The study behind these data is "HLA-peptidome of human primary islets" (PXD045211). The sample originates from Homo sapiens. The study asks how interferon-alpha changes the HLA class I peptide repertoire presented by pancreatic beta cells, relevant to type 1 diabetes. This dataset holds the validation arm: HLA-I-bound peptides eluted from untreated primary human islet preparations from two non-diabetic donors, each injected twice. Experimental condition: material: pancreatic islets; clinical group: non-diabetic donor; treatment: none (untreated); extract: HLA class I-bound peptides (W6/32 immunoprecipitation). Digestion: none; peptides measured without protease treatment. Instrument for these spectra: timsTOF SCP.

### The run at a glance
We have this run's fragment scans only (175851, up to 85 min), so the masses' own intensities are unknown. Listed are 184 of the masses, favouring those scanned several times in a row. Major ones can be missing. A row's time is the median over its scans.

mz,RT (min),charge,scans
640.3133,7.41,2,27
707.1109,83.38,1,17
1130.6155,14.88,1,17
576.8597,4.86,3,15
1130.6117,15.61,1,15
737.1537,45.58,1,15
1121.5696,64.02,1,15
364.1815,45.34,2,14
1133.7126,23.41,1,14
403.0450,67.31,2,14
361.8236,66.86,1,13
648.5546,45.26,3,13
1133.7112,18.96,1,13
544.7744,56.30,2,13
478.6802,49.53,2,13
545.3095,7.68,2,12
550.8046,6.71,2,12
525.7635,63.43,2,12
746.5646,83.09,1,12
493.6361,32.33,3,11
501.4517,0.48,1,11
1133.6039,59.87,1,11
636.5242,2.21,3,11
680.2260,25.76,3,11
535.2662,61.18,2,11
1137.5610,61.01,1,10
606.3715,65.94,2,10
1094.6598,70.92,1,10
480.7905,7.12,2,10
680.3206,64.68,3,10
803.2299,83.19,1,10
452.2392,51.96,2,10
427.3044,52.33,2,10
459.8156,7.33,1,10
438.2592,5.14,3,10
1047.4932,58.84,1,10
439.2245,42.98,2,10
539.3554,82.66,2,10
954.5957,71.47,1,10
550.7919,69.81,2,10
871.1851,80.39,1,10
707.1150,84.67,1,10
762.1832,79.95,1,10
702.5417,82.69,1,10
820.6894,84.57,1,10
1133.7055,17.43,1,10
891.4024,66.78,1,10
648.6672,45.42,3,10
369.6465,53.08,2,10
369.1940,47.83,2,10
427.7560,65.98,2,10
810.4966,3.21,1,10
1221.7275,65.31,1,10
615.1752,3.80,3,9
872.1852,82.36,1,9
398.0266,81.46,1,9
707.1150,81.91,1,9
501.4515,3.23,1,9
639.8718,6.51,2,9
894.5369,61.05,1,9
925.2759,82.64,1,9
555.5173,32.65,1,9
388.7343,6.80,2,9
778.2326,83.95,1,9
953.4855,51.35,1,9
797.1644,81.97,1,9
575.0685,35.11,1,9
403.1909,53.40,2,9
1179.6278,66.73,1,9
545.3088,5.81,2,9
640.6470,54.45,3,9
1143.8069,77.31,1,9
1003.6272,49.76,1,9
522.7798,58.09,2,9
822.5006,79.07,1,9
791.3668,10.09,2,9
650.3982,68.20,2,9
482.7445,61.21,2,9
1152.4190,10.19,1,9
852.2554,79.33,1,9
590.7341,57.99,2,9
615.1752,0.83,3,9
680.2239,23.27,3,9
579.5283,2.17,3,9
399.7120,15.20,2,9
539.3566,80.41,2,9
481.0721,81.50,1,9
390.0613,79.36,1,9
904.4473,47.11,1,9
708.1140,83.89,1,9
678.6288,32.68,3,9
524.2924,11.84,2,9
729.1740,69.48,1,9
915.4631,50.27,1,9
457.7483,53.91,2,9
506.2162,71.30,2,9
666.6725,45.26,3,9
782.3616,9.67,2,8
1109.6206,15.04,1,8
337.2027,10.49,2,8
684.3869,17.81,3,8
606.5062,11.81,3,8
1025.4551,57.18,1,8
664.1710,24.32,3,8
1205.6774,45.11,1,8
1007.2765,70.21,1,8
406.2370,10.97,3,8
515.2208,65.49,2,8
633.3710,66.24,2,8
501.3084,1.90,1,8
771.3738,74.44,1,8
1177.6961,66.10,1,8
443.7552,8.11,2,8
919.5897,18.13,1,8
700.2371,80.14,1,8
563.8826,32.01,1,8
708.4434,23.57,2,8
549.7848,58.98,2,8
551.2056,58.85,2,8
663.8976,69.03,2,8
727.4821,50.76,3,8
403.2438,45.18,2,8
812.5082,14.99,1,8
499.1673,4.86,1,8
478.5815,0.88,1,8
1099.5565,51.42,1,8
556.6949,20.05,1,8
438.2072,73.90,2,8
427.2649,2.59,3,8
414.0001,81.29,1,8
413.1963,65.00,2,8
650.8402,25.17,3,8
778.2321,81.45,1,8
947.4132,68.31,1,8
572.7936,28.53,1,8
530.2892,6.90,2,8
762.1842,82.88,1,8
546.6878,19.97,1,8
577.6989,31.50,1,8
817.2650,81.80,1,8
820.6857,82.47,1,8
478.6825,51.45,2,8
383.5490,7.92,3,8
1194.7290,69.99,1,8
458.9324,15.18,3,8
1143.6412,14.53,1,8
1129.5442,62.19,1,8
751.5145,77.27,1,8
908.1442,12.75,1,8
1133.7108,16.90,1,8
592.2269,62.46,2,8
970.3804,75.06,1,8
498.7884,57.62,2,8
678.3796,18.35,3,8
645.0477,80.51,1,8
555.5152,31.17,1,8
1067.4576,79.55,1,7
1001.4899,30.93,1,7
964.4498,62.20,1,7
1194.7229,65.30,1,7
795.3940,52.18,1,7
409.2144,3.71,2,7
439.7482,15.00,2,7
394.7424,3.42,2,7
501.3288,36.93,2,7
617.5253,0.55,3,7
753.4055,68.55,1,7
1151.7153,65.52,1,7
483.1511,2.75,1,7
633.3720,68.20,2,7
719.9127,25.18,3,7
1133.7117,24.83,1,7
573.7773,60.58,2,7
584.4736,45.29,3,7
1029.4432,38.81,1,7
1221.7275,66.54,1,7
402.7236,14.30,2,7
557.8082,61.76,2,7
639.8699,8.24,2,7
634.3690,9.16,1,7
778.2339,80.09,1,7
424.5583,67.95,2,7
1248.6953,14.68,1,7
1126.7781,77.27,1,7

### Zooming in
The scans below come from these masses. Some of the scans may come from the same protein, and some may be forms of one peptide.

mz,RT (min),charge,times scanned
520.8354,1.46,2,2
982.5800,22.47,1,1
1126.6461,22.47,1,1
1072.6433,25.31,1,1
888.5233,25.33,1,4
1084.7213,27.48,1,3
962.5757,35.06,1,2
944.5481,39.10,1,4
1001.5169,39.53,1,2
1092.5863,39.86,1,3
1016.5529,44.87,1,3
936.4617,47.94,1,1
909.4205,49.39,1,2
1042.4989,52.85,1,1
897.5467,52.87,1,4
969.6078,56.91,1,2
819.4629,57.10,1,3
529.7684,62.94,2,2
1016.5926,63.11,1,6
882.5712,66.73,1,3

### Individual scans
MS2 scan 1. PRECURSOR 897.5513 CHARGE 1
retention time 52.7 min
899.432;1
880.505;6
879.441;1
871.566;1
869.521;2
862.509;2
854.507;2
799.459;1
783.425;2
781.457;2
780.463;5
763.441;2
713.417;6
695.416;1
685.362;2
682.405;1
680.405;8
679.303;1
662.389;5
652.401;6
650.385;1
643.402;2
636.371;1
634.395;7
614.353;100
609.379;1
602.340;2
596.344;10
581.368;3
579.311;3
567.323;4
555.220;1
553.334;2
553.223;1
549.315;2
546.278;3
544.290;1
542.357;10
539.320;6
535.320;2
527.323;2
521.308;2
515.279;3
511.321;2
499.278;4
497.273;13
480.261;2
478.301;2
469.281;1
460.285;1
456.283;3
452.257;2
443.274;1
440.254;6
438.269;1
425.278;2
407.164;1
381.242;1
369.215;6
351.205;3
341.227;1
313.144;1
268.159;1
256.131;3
Candidate: ALVPGTIQV (confidence 99%)
Protein: PH-interacting protein (PHIP, Q8WWQ0)
What each peak is: 614.353: y6, 497.273: internal PGTIQ, 596.344: y6-H2O, 634.395: b7-H2O, 369.215: internal PGTI, 652.401: b7, 880.505: precursor-NH3, 713.417: y7, 539.320: b6, 780.463: b8, 499.278: y5-H2O, 763.441: b8-NH3, 521.308: b6-H2O, 511.321: a6, 781.457: b8 M+1, 381.242: b4, 438.269: b5, 695.416: y7-H2O, 460.285: y4
Another precursor seems to contribute: APSTPLLTV, charge 1, m/z 898.53; its peaks: 256.131: b3, 542.357: y5, 643.402: y6, 680.405: b7

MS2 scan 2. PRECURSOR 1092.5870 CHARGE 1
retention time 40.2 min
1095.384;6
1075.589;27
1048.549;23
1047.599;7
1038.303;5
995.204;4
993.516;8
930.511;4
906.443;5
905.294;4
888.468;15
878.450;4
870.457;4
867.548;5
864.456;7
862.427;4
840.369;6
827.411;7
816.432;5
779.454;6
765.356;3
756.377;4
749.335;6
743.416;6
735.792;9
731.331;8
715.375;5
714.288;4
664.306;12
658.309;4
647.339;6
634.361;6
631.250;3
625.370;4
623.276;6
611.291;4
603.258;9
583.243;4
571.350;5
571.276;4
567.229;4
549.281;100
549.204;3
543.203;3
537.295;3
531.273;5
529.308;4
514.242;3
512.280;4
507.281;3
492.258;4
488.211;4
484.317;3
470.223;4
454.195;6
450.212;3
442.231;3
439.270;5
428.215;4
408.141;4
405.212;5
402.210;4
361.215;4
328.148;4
Candidate: TLITDGMRSV (confidence 99%)
Protein: Cleavage and polyadenylation specificity factor subunit 1 (CPSF1, Q10570)
What each peak is: 549.281: y5, 888.468: b8, 664.306: y6, 531.273: y5-H2O, 870.457: b8-H2O, 878.450: y8, 361.215: y3, 492.258: y4, 765.356: y7

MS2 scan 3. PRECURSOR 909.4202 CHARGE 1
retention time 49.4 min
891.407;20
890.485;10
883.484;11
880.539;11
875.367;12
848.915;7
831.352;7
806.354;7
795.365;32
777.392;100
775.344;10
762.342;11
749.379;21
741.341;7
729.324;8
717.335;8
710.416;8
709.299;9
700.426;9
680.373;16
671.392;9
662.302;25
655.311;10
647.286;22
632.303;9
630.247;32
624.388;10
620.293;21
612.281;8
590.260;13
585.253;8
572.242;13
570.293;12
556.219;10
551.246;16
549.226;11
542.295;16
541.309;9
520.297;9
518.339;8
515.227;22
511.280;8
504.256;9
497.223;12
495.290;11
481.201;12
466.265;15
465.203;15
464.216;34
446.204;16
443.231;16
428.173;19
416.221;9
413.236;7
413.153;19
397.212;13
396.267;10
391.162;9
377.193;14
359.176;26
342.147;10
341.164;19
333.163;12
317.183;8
Candidate: NPFSSGGPF (confidence 99%)
Protein: DnaJ homolog subfamily C member 3 (DNAJC3, Q13217)
What each peak is: 464.216: y5, 630.247: b7-NH3, 795.365: y8, 359.176: b3, 515.227: b5-H2O, 647.286: b7, 891.407: precursor-H2O, 446.204: b4, 551.246: y6, 377.193: y4, 590.260: b6, 572.242: b6-H2O

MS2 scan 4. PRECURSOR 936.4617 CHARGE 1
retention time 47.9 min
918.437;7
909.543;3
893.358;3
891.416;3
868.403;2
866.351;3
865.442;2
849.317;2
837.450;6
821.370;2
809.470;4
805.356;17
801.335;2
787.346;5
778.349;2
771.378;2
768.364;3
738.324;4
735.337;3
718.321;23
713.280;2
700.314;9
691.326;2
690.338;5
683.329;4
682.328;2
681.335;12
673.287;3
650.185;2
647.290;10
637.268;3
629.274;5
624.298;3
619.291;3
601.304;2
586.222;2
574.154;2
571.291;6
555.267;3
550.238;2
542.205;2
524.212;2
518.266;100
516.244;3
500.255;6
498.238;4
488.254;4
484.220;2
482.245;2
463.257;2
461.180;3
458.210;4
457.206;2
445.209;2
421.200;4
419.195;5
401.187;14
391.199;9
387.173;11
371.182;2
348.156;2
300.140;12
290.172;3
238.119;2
Candidate: APSYPMASL (confidence 99%)
Protein: Polyadenylate-binding protein 1 (PABPC1, P11940)
What each peak is: 518.266: y5, 718.321: b7, 805.356: b8, 401.187: b4-H2O, 681.335: y6, 300.140: internal PMA, 387.173: internal PMAS, 647.290: b6, 391.199: a4, 700.314: b7-H2O, 918.437: precursor-H2O, 500.255: y5-H2O, 419.195: b4, 629.274: b6-H2O, 787.346: b8-H2O, 690.338: a7, 498.238: b5-H2O, 488.254: a5, 619.291: a6, 290.172: y3, 768.364: y7, 516.244: b5, 348.156: internal PSY, 682.328: y6 M+1, 445.209: internal PSYP

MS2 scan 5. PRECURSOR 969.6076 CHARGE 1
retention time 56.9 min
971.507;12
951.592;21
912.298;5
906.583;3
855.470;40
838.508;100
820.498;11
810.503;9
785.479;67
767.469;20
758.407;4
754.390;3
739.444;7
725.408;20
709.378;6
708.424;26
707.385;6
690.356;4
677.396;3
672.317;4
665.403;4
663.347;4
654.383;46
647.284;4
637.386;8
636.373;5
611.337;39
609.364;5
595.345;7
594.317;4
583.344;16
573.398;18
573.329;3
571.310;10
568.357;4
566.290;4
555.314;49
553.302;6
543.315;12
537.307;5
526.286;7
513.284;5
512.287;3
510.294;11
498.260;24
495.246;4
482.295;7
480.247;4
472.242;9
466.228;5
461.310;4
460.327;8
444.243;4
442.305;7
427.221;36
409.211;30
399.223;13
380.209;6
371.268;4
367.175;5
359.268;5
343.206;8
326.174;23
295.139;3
Candidate: ALPDLTKVI (confidence 99%)
Protein: DnaJ homolog subfamily C member 3 (DNAJC3, Q13217)
What each peak is: 838.508: b8, 785.479: y7, 555.314: internal PDLTK, 654.383: internal PDLTKV, 611.337: b6, 427.221: internal PDLT, 326.174: internal LPD, 951.592: precursor-H2O, 767.469: y7-H2O, 573.398: y5, 583.344: a6, 510.294: b5, 820.498: b8-H2O, 810.503: a8, 482.295: a5, 442.305: y4-H2O, 739.444: b7, 359.268: y3

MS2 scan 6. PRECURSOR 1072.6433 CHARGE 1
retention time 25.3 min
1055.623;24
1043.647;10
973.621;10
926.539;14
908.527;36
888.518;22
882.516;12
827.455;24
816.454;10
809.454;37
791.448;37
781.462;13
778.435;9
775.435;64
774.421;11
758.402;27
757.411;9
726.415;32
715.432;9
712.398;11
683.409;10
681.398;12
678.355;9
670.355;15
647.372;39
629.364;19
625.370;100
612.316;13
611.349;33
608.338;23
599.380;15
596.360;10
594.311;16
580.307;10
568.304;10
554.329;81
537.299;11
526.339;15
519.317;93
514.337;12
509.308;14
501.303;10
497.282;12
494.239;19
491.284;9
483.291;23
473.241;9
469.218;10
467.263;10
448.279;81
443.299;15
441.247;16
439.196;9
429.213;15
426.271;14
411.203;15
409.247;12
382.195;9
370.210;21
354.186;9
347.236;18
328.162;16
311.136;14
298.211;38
Candidate: ALIQQATTVK (confidence 99%)
Protein: Large ribosomal subunit protein uL6 (RPL9, P32969)
What each peak is: 625.370: b6, 519.317: y5, 448.279: y4, 554.329: b5, 775.435: y7, 647.372: y6, 298.211: b3, 809.454: b8-H2O, 908.527: b9-H2O, 726.415: b7, 758.402: y7-NH3, 827.455: b8, 1055.623: precursor-NH3, 608.338: b6-NH3, 483.291: internal LIQQ, 888.518: y8, 370.210: internal IQQ, 629.364: y6-H2O, 347.236: y3, 328.162: internal QQA, 441.247: internal IQQA, 526.339: a5, 429.213: internal QQAT, 426.271: b4, 926.539: b9, 537.299: b5-NH3, 501.303: y5-H2O, 757.411: y7-H2O

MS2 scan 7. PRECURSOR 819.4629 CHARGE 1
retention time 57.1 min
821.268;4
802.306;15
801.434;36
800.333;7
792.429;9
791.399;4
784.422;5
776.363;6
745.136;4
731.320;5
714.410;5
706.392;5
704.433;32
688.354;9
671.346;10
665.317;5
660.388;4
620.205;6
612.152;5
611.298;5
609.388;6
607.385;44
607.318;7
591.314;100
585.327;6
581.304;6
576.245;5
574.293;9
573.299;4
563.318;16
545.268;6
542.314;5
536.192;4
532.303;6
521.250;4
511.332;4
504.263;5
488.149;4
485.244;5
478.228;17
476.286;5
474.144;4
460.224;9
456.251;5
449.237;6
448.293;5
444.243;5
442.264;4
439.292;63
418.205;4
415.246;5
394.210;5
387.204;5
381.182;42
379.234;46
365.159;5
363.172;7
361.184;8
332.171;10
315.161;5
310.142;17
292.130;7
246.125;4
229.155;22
Candidate: DPPAPLPL (confidence 95%)
Protein: Palmitoyl-protein thioesterase 1 (PPT1, P50897)
What each peak is: 591.314: b6, 439.292: y4, 379.234: internal PAPL, 607.385: y6, 381.182: b4, 801.434: precursor-H2O, 704.433: y7, 229.155: y2, 310.142: b3, 478.228: b5, 563.318: a6, 688.354: b7, 460.224: b5-H2O, 363.172: b4-H2O, 476.286: internal PPAPL, 573.299: b6-H2O

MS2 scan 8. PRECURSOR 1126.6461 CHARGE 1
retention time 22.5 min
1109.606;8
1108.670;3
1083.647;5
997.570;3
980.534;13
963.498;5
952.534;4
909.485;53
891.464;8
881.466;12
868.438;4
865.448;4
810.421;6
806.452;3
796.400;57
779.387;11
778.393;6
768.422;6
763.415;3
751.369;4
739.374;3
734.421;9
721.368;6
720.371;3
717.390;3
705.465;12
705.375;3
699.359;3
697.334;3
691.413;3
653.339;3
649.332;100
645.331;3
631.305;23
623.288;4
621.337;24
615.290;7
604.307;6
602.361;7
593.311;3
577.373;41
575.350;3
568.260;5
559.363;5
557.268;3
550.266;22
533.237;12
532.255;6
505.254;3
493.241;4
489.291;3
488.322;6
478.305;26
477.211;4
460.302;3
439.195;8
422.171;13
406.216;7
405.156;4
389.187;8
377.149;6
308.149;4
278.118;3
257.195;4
Candidate: GSYNKVFLAK (confidence 99%)
Protein: 26S proteasome non-ATPase regulatory subunit 8 (PSMD8, P48556)
What each peak is: 649.332: b6, 796.400: b7, 909.485: b8, 577.373: y5, 478.305: y4, 621.337: a6, 550.266: b5, 980.534: b9, 422.171: b4, 705.465: y6, 533.237: b5-NH3, 779.387: b7-NH3, 891.464: b8-H2O, 1109.606: precursor-NH3, 406.216: internal YNK, 488.322: internal KVFL, 778.393: b7-H2O, 532.255: b5-H2O, 963.498: b9-NH3, 952.534: a9, 493.241: internal SYNK, 489.291: internal NKVF, 278.118: internal YN

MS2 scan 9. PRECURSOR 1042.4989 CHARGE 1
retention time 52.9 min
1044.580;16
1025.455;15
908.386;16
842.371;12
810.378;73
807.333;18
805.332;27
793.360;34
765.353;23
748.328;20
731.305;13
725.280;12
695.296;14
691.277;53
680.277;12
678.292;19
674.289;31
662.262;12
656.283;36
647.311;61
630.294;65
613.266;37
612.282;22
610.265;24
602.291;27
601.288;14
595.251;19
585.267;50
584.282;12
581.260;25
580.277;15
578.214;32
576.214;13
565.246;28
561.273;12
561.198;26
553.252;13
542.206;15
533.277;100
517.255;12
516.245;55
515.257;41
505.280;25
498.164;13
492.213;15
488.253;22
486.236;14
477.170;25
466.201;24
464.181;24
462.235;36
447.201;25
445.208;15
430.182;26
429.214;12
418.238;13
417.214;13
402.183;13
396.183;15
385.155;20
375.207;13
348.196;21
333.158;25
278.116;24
Candidate: SLFNANYDV (confidence 99%)
Protein: LRP chaperone MESD (MESD, Q14696)
What each peak is: 533.277: b5, 810.378: b7, 630.294: b6-NH3, 647.311: b6, 516.245: b5-NH3, 515.257: b5-H2O, 462.235: b4, 793.360: b7-NH3, 447.201: internal FNAN, 581.260: y5, 505.280: a5, 333.158: internal FNA, 464.181: internal ANYD, 348.196: b3, 678.292: y6-NH3, 908.386: b8-NH3, 445.208: b4-NH3, 396.183: y3, 1025.455: precursor-NH3, 492.213: y4-H2O, 695.296: y6, 375.207: internal LFN, 517.255: b5-NH3 M+1, 842.371: y7

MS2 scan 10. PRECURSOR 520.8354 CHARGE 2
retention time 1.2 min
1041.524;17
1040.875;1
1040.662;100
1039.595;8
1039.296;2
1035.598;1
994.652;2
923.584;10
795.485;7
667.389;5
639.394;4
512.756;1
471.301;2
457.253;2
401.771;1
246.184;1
Candidate: RQATPLKKV (confidence 99%)
Protein: DDB1- and CUL4-associated factor 13 (DCAF13, Q9NV06)
What each peak is: 1040.662: precursor, 923.584: b8, 795.485: b7, 667.389: b6, 639.394: a6, 457.253: b4, 246.184: y2

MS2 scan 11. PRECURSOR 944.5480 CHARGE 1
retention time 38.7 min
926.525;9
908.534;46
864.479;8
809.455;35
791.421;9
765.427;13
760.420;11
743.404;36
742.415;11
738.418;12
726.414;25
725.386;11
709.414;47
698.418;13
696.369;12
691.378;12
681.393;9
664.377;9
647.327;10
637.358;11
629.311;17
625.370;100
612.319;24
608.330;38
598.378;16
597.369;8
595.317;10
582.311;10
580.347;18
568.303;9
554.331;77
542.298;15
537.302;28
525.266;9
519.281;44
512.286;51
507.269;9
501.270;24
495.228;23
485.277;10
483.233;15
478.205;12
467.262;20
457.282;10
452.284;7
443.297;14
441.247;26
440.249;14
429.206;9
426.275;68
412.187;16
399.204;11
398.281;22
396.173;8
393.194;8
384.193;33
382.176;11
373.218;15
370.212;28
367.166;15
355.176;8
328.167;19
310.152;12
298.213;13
Compared with scan 6, the neutral mass is about 128.10 Da lighter. Shared peaks include that scan's b3, b4, b5, b6 and b7. Moved by the same mass: that scan's y6 to 519.281 (y5 here), y7 to 647.327 (y6 here), y8 to 760.420 (y7 here).
Candidate: ALIQQATTV (confidence 99%)
Protein: Large ribosomal subunit protein uL6 (RPL9, P32969)
What each peak is: 625.370: b6, 554.331: b5, 426.275: b4, 519.281: y5, 608.330: b6-NH3, 743.404: y7-NH3, 809.455: b8-H2O, 370.212: internal IQQ, 537.302: b5-NH3, 441.247: internal IQQA, 726.414: b7, 501.270: y5-H2O, 398.281: a4, 328.167: internal QQA, 698.418: a7, 298.213: b3, 742.415: y7-H2O, 760.420: y7, 647.327: y6, 429.206: internal QQAT, 926.525: precursor-H2O, 597.369: a6

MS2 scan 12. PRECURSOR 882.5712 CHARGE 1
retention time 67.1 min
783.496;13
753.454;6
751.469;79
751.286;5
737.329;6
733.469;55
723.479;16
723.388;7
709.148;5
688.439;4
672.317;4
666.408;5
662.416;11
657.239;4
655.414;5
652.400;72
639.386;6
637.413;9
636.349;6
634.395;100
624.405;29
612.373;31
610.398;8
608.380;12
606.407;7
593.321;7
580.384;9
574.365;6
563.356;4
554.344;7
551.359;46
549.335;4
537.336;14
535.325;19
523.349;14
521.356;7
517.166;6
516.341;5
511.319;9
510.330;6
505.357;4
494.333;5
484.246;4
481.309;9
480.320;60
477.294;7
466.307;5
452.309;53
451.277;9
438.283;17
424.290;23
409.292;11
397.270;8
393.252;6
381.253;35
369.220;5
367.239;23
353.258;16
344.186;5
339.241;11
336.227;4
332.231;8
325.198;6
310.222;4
Candidate: VPLGLATVL (confidence 98%)
Protein: Charged multivesicular body protein 7 (CHMP7, Q8WUX9)
What each peak is: 634.395: b7-H2O, 751.469: b8, 652.400: b7, 480.320: b5, 733.469: b8-H2O, 551.359: b6, 381.253: internal PLGL, 624.405: a7, 367.239: b4, 723.479: a8, 783.496: y8, 339.241: a4, 332.231: y3, 516.341: y5, 310.222: b3

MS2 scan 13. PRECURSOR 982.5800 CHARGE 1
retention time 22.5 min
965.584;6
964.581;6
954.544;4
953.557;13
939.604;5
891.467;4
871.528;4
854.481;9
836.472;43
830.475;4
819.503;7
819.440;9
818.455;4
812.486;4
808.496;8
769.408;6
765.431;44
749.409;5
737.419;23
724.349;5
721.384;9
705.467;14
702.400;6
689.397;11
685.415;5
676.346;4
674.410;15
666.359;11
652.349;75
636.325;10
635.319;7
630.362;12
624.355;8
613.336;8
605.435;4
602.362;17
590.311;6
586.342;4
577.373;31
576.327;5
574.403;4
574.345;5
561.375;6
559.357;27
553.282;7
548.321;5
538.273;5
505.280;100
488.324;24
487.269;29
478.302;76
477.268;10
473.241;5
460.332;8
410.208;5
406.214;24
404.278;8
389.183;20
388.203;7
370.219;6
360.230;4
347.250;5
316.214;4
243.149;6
Relative to scan 8, the neutral mass is about 144.07 Da lighter. The peaks in common include that scan's y4, y5 and y6. Shifted by that mass: that scan's b7 to 652.349 (b5 here), b8 to 765.431 (b6 here), b9 to 836.472 (b7 here).
Candidate: YNKVFLAK (confidence 99%)
Protein: 26S proteasome non-ATPase regulatory subunit 8 (PSMD8, P48556)
What each peak is: 505.280: b4, 478.302: y4, 652.349: b5, 765.431: b6, 836.472: b7, 577.373: y5, 487.269: b4-H2O, 488.324: internal KVFL, 406.214: b3, 705.467: y6, 819.440: b7-NH3, 624.355: a5, 819.503: y7, 635.319: b5-NH3, 243.149: internal NK, 360.230: internal VFL, 818.455: b7-H2O

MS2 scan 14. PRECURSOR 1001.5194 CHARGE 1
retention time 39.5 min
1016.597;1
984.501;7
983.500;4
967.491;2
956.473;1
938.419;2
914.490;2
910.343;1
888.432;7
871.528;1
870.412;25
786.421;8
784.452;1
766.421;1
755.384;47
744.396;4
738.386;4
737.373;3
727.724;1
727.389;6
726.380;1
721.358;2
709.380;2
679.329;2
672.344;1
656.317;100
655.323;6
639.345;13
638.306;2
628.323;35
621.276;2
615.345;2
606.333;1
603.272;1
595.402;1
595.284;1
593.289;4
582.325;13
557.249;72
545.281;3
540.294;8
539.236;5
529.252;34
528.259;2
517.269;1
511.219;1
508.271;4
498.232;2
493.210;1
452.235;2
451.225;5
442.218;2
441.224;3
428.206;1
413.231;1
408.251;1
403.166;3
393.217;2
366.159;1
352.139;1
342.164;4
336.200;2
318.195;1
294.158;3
Candidate: SQFGHVVDI (confidence 99%)
Protein: U2 small nuclear ribonucleoprotein B'' (SNRPB2, P08579)
What each peak is: 656.317: b6, 557.249: b5, 755.384: b7, 628.323: a6, 529.252: a5, 870.412: b8, 639.345: y6, 582.325: y5, 786.421: y7, 727.389: a7, 539.236: b5-H2O, 451.225: internal HVVD, 983.500: precursor-H2O, 403.166: b4-NH3, 441.224: internal FGHV, 294.158: internal GHV, 737.373: b7-H2O, 638.306: b6-H2O, 452.235: internal HVVD M+1, 336.200: internal HVV

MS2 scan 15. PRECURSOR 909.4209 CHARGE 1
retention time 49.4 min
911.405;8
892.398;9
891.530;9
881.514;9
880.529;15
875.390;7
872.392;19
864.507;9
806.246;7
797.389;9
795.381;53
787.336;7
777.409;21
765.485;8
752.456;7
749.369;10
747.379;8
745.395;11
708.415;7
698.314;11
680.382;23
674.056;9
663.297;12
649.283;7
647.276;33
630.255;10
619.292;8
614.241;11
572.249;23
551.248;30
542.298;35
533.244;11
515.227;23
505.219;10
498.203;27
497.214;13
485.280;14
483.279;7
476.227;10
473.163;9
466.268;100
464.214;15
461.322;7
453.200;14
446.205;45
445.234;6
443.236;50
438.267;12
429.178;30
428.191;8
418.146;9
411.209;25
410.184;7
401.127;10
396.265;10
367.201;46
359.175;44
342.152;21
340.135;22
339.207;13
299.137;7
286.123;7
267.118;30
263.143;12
The same precursor as scan 3 and at about the same time. Shared peaks include that scan's b3, b4, b7, y5, y6 and y8.
Candidate: NPFSSGGPF (confidence 99%)
Protein: DnaJ homolog subfamily C member 3 (DNAJC3, Q13217)
What each peak is: 795.381: y8, 446.205: b4, 359.175: b3, 647.276: b7, 429.178: b4-NH3, 551.248: y6, 515.227: b5-H2O, 572.249: b6-H2O, 464.214: y5, 263.143: y2, 698.314: y7, 533.244: b5, 630.255: b7-NH3, 892.398: precursor-NH3, 428.191: b4-H2O, 619.292: a7, 299.137: internal SGGP

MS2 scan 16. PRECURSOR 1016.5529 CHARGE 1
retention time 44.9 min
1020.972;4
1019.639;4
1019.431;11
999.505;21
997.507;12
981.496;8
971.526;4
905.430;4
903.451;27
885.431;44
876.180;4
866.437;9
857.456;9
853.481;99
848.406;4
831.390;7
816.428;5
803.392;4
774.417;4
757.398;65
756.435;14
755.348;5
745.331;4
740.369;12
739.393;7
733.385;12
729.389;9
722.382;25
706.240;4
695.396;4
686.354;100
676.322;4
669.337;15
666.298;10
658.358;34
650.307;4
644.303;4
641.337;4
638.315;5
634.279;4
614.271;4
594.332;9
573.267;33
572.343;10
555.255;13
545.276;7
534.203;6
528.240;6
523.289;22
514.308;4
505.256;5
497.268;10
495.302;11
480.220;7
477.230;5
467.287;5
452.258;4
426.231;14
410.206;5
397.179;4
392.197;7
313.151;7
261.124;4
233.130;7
Candidate: YPPSQIAQL (confidence 99%)
Protein: Polyadenylate-binding protein 1 (PABPC1, P11940)
What each peak is: 686.354: b6, 853.481: y8, 757.398: b7, 658.358: a6, 573.267: b5, 523.289: internal PPSQI, 999.505: precursor-NH3, 669.337: b6-NH3, 756.435: y7, 426.231: internal PSQI, 555.255: b5-H2O, 740.369: b7-NH3, 497.268: internal PSQIA, 572.343: y5, 729.389: a7, 594.332: internal PPSQIA, 545.276: a5, 739.393: b7-H2O, 313.151: internal PSQ, 233.130: a2, 410.206: internal PPSQ, 261.124: b2

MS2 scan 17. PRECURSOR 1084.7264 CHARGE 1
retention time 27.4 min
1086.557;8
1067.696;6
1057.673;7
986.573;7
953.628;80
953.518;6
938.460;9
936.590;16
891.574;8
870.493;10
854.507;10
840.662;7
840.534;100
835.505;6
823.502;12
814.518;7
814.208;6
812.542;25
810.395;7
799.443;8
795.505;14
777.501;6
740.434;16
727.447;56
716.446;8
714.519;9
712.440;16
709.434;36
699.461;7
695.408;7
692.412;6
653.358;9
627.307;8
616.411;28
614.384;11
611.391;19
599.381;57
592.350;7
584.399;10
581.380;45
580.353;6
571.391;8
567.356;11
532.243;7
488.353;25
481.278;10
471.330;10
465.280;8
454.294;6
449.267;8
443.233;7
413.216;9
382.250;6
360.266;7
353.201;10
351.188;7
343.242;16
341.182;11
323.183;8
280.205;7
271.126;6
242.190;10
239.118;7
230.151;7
Candidate: KLTKQQLIL (confidence 99%)
Protein: 26S proteasome non-ATPase regulatory subunit 8 (PSMD8, P48556)
What each peak is: 840.534: b7, 953.628: b8, 599.381: b5, 727.447: b6, 581.380: b5-H2O, 709.434: b6-H2O, 812.542: a7, 343.242: b3, 936.590: b8-NH3, 823.502: b7-NH3, 614.384: y5, 242.190: b2, 471.330: b4, 571.391: a5, 699.461: a6, 230.151: internal TK, 1067.696: precursor-NH3, 454.294: b4-NH3

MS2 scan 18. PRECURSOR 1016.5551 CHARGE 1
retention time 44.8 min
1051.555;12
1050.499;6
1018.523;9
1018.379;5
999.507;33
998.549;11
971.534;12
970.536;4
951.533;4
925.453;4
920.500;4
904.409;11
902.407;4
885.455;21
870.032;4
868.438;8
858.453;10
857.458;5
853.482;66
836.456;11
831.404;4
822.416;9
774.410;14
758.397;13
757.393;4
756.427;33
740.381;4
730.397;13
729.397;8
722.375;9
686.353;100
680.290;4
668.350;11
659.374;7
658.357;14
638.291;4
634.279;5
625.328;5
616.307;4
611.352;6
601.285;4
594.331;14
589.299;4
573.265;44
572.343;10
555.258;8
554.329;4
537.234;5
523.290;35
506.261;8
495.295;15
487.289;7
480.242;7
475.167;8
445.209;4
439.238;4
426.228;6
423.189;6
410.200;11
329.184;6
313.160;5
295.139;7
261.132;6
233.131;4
Same precursor as scan 16 and at about the same time. Recurring here: scan 16's b5, b6, b7, y5, y7 and y8.
Candidate: YPPSQIAQL (confidence 99%)
Protein: Polyadenylate-binding protein 1 (PABPC1, P11940)
What each peak is: 686.353: b6, 853.482: y8, 573.265: b5, 523.290: internal PPSQI, 999.507: precursor-NH3, 756.427: y7, 885.455: b8, 658.357: a6, 594.331: internal PPSQIA, 410.200: internal PPSQ, 836.456: y8-NH3, 668.350: b6-H2O, 572.343: y5, 555.258: b5-H2O, 729.397: a7, 659.374: y6, 329.184: internal SQI, 857.458: a8, 625.328: internal PSQIAQ, 757.393: b7, 445.209: b4, 233.131: a2

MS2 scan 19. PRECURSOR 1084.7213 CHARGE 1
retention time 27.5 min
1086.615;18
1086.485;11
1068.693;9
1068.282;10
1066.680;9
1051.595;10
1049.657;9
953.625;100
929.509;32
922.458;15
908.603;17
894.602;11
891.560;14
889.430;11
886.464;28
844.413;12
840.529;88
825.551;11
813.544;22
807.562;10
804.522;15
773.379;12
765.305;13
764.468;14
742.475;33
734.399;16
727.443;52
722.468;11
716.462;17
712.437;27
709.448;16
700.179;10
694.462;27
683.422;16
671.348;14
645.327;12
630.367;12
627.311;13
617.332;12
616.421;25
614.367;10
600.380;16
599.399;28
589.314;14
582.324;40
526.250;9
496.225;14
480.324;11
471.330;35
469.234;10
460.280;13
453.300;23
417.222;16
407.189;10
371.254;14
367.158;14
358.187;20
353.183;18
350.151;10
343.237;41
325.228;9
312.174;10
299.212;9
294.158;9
The same precursor as scan 17 and at about the same time. The peaks in common include scan 17's b3, b4, b6, b7 and b8.
Candidate: KLTKQQLIL (confidence 99%)
Protein: 26S proteasome non-ATPase regulatory subunit 8 (PSMD8, P48556)
What each peak is: 953.625: b8, 840.529: b7, 727.443: b6, 343.237: b3, 471.330: b4, 742.475: y6, 599.399: b5, 709.448: b6-H2O, 825.551: y7-H2O, 614.367: y5, 1066.680: precursor-H2O

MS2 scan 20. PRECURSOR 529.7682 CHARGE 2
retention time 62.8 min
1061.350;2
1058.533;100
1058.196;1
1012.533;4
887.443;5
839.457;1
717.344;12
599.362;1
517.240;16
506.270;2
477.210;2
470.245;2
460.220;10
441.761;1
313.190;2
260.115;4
Candidate: unassigned

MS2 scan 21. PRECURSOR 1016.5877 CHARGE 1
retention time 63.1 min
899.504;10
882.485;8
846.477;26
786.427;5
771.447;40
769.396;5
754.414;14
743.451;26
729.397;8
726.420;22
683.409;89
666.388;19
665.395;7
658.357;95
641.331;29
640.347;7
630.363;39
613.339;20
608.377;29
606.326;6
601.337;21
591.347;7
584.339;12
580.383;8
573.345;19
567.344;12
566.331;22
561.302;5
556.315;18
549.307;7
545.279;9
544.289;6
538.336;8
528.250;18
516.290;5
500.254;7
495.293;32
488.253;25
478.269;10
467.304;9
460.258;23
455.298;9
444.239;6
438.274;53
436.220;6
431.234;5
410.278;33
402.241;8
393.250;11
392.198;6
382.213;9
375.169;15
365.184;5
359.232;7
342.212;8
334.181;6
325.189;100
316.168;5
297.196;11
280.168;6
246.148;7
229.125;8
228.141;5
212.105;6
Candidate: GLYPNLIQV (confidence 99%)
Protein: ATP-dependent RNA helicase DHX30 (DHX30, Q7L2E3)
What each peak is: 325.189: internal PNL, 658.357: b6, 683.409: y6, 438.274: internal PNLI, 771.447: b7, 630.363: a6, 641.331: b6-NH3, 846.477: y7, 743.451: a7, 488.253: internal LYPN, 566.331: internal PNLIQ, 666.388: y6-NH3, 528.250: b5-NH3, 375.169: internal YPN, 754.414: b7-NH3, 567.344: internal PNLIQ M+1, 899.504: b8, 455.298: y4-NH3, 545.279: b5, 882.485: b8-NH3, 246.148: y2, 640.347: b6-H2O, 359.232: y3, 334.181: b3, 228.141: y2-H2O, 431.234: b4

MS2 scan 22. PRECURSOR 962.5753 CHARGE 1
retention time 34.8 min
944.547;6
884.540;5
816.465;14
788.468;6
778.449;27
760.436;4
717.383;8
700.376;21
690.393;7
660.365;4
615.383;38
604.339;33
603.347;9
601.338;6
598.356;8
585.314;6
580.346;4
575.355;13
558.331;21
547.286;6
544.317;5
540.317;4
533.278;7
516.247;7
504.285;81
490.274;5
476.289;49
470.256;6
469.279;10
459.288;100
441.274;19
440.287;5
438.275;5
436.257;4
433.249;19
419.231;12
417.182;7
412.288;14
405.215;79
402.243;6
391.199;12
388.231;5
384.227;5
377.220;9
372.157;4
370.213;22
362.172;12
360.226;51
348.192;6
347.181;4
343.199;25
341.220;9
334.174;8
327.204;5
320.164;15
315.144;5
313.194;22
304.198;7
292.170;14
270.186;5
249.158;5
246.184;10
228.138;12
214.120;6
Candidate: ALYGVVNVK (confidence 99%)
Protein: F-box only protein 21 (FBXO21, O94952)
What each peak is: 459.288: y4, 504.285: b5, 405.215: b4, 360.226: y3, 476.289: a5, 615.383: y6, 778.449: y7, 370.213: internal GVVN, 313.194: internal VVN, 700.376: b7-NH3, 433.249: internal LYGV, 320.164: internal YGV, 816.465: b8, 575.355: a6, 419.231: internal YGVV, 246.184: y2, 377.220: a4, 603.347: b6, 598.356: y6-NH3, 334.174: internal LYG, 717.383: b7, 214.120: internal VN, 788.468: a8, 944.547: precursor-H2O, 348.192: b3

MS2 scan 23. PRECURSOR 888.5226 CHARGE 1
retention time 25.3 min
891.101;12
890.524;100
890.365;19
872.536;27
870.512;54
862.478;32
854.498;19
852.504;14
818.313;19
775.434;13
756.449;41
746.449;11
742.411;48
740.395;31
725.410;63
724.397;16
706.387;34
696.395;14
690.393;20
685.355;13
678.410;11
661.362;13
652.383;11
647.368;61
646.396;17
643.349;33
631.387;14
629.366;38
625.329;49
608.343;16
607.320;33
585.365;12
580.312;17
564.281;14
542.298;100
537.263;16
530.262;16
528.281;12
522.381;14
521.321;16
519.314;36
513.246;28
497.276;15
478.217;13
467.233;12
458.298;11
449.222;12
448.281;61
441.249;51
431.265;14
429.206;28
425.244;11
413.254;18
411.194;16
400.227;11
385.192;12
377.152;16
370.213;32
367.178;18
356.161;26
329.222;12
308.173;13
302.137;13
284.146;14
Compared with scan 6, this peptide measures about 184.12 Da lighter. Recurring here: scan 6's y4, y5, y6 and y7. Moved by the same mass: that scan's b5 to 370.213 (b3 here), b6 to 441.249 (b4 here), b7 to 542.298 (b5 here), b8 to 643.349 (b6 here), b9 to 742.411 (b7 here).
Candidate: IQQATTVK (confidence 99%)
Protein: Large ribosomal subunit protein uL6 (RPL9, P32969)
What each peak is: 542.298: b5, 448.281: y4, 647.368: y6, 870.512: precursor-H2O, 441.249: b4, 625.329: b6-H2O, 742.411: b7, 629.366: y6-H2O, 519.314: y5, 643.349: b6, 370.213: b3, 429.206: internal QQAT, 413.254: a4, 724.397: b7-H2O, 431.265: y4-NH3, 775.434: y7, 329.222: y3-H2O

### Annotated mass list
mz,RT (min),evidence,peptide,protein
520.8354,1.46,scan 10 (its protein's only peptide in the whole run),RQATPLKKV,DCAF13 (rests on one peptide)
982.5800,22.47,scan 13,YNKVFLAK,PSMD8
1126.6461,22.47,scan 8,GSYNKVFLAK,PSMD8
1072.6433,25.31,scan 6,ALIQQATTVK,RPL9
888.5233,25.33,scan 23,IQQATTVK,RPL9
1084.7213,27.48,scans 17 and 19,KLTKQQLIL,PSMD8
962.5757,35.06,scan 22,ALYGVVNVK,FBXO21
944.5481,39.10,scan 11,ALIQQATTV,RPL9
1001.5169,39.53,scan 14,SQFGHVVDI,SNRPB2
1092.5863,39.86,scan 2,TLITDGMRSV,CPSF1
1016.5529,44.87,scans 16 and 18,YPPSQIAQL,PABPC1
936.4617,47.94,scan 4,APSYPMASL,PABPC1
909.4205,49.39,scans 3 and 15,NPFSSGGPF,DNAJC3
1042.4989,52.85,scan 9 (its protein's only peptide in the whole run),SLFNANYDV,MESD (rests on one peptide)
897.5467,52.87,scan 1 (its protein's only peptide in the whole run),ALVPGTIQV,PHIP (rests on one peptide)
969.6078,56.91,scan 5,ALPDLTKVI,DNAJC3
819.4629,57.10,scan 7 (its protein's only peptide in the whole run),DPPAPLPL,PPT1 (rests on one peptide)
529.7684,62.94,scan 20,unlabelled,-
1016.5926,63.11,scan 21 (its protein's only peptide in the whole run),GLYPNLIQV,DHX30 (rests on one peptide)
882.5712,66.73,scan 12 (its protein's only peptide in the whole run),VPLGLATVL,CHMP7 (rests on one peptide)

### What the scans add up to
- Scans 3, 5 and 15: 2 peptides of DnaJ homolog subfamily C member 3 (DNAJC3, Q13217). These scans cover residues 90-98 and 489-497 of its 504 residues.
- Scans 4, 16 and 18: 2 peptides of Polyadenylate-binding protein 1 (PABPC1, P11940). These scans cover residues 5-13 and 423-431 of its 636 residues.
- Scans 6, 11 and 23: 3 peptides of Large ribosomal subunit protein uL6 (RPL9, P32969). These scans cover residues 159-168 of its 192 residues.
- Scans 8, 13, 17 and 19: 3 peptides of 26S proteasome non-ATPase regulatory subunit 8 (PSMD8, P48556). These scans cover residues 135-143 and 239-248 of its 350 residues.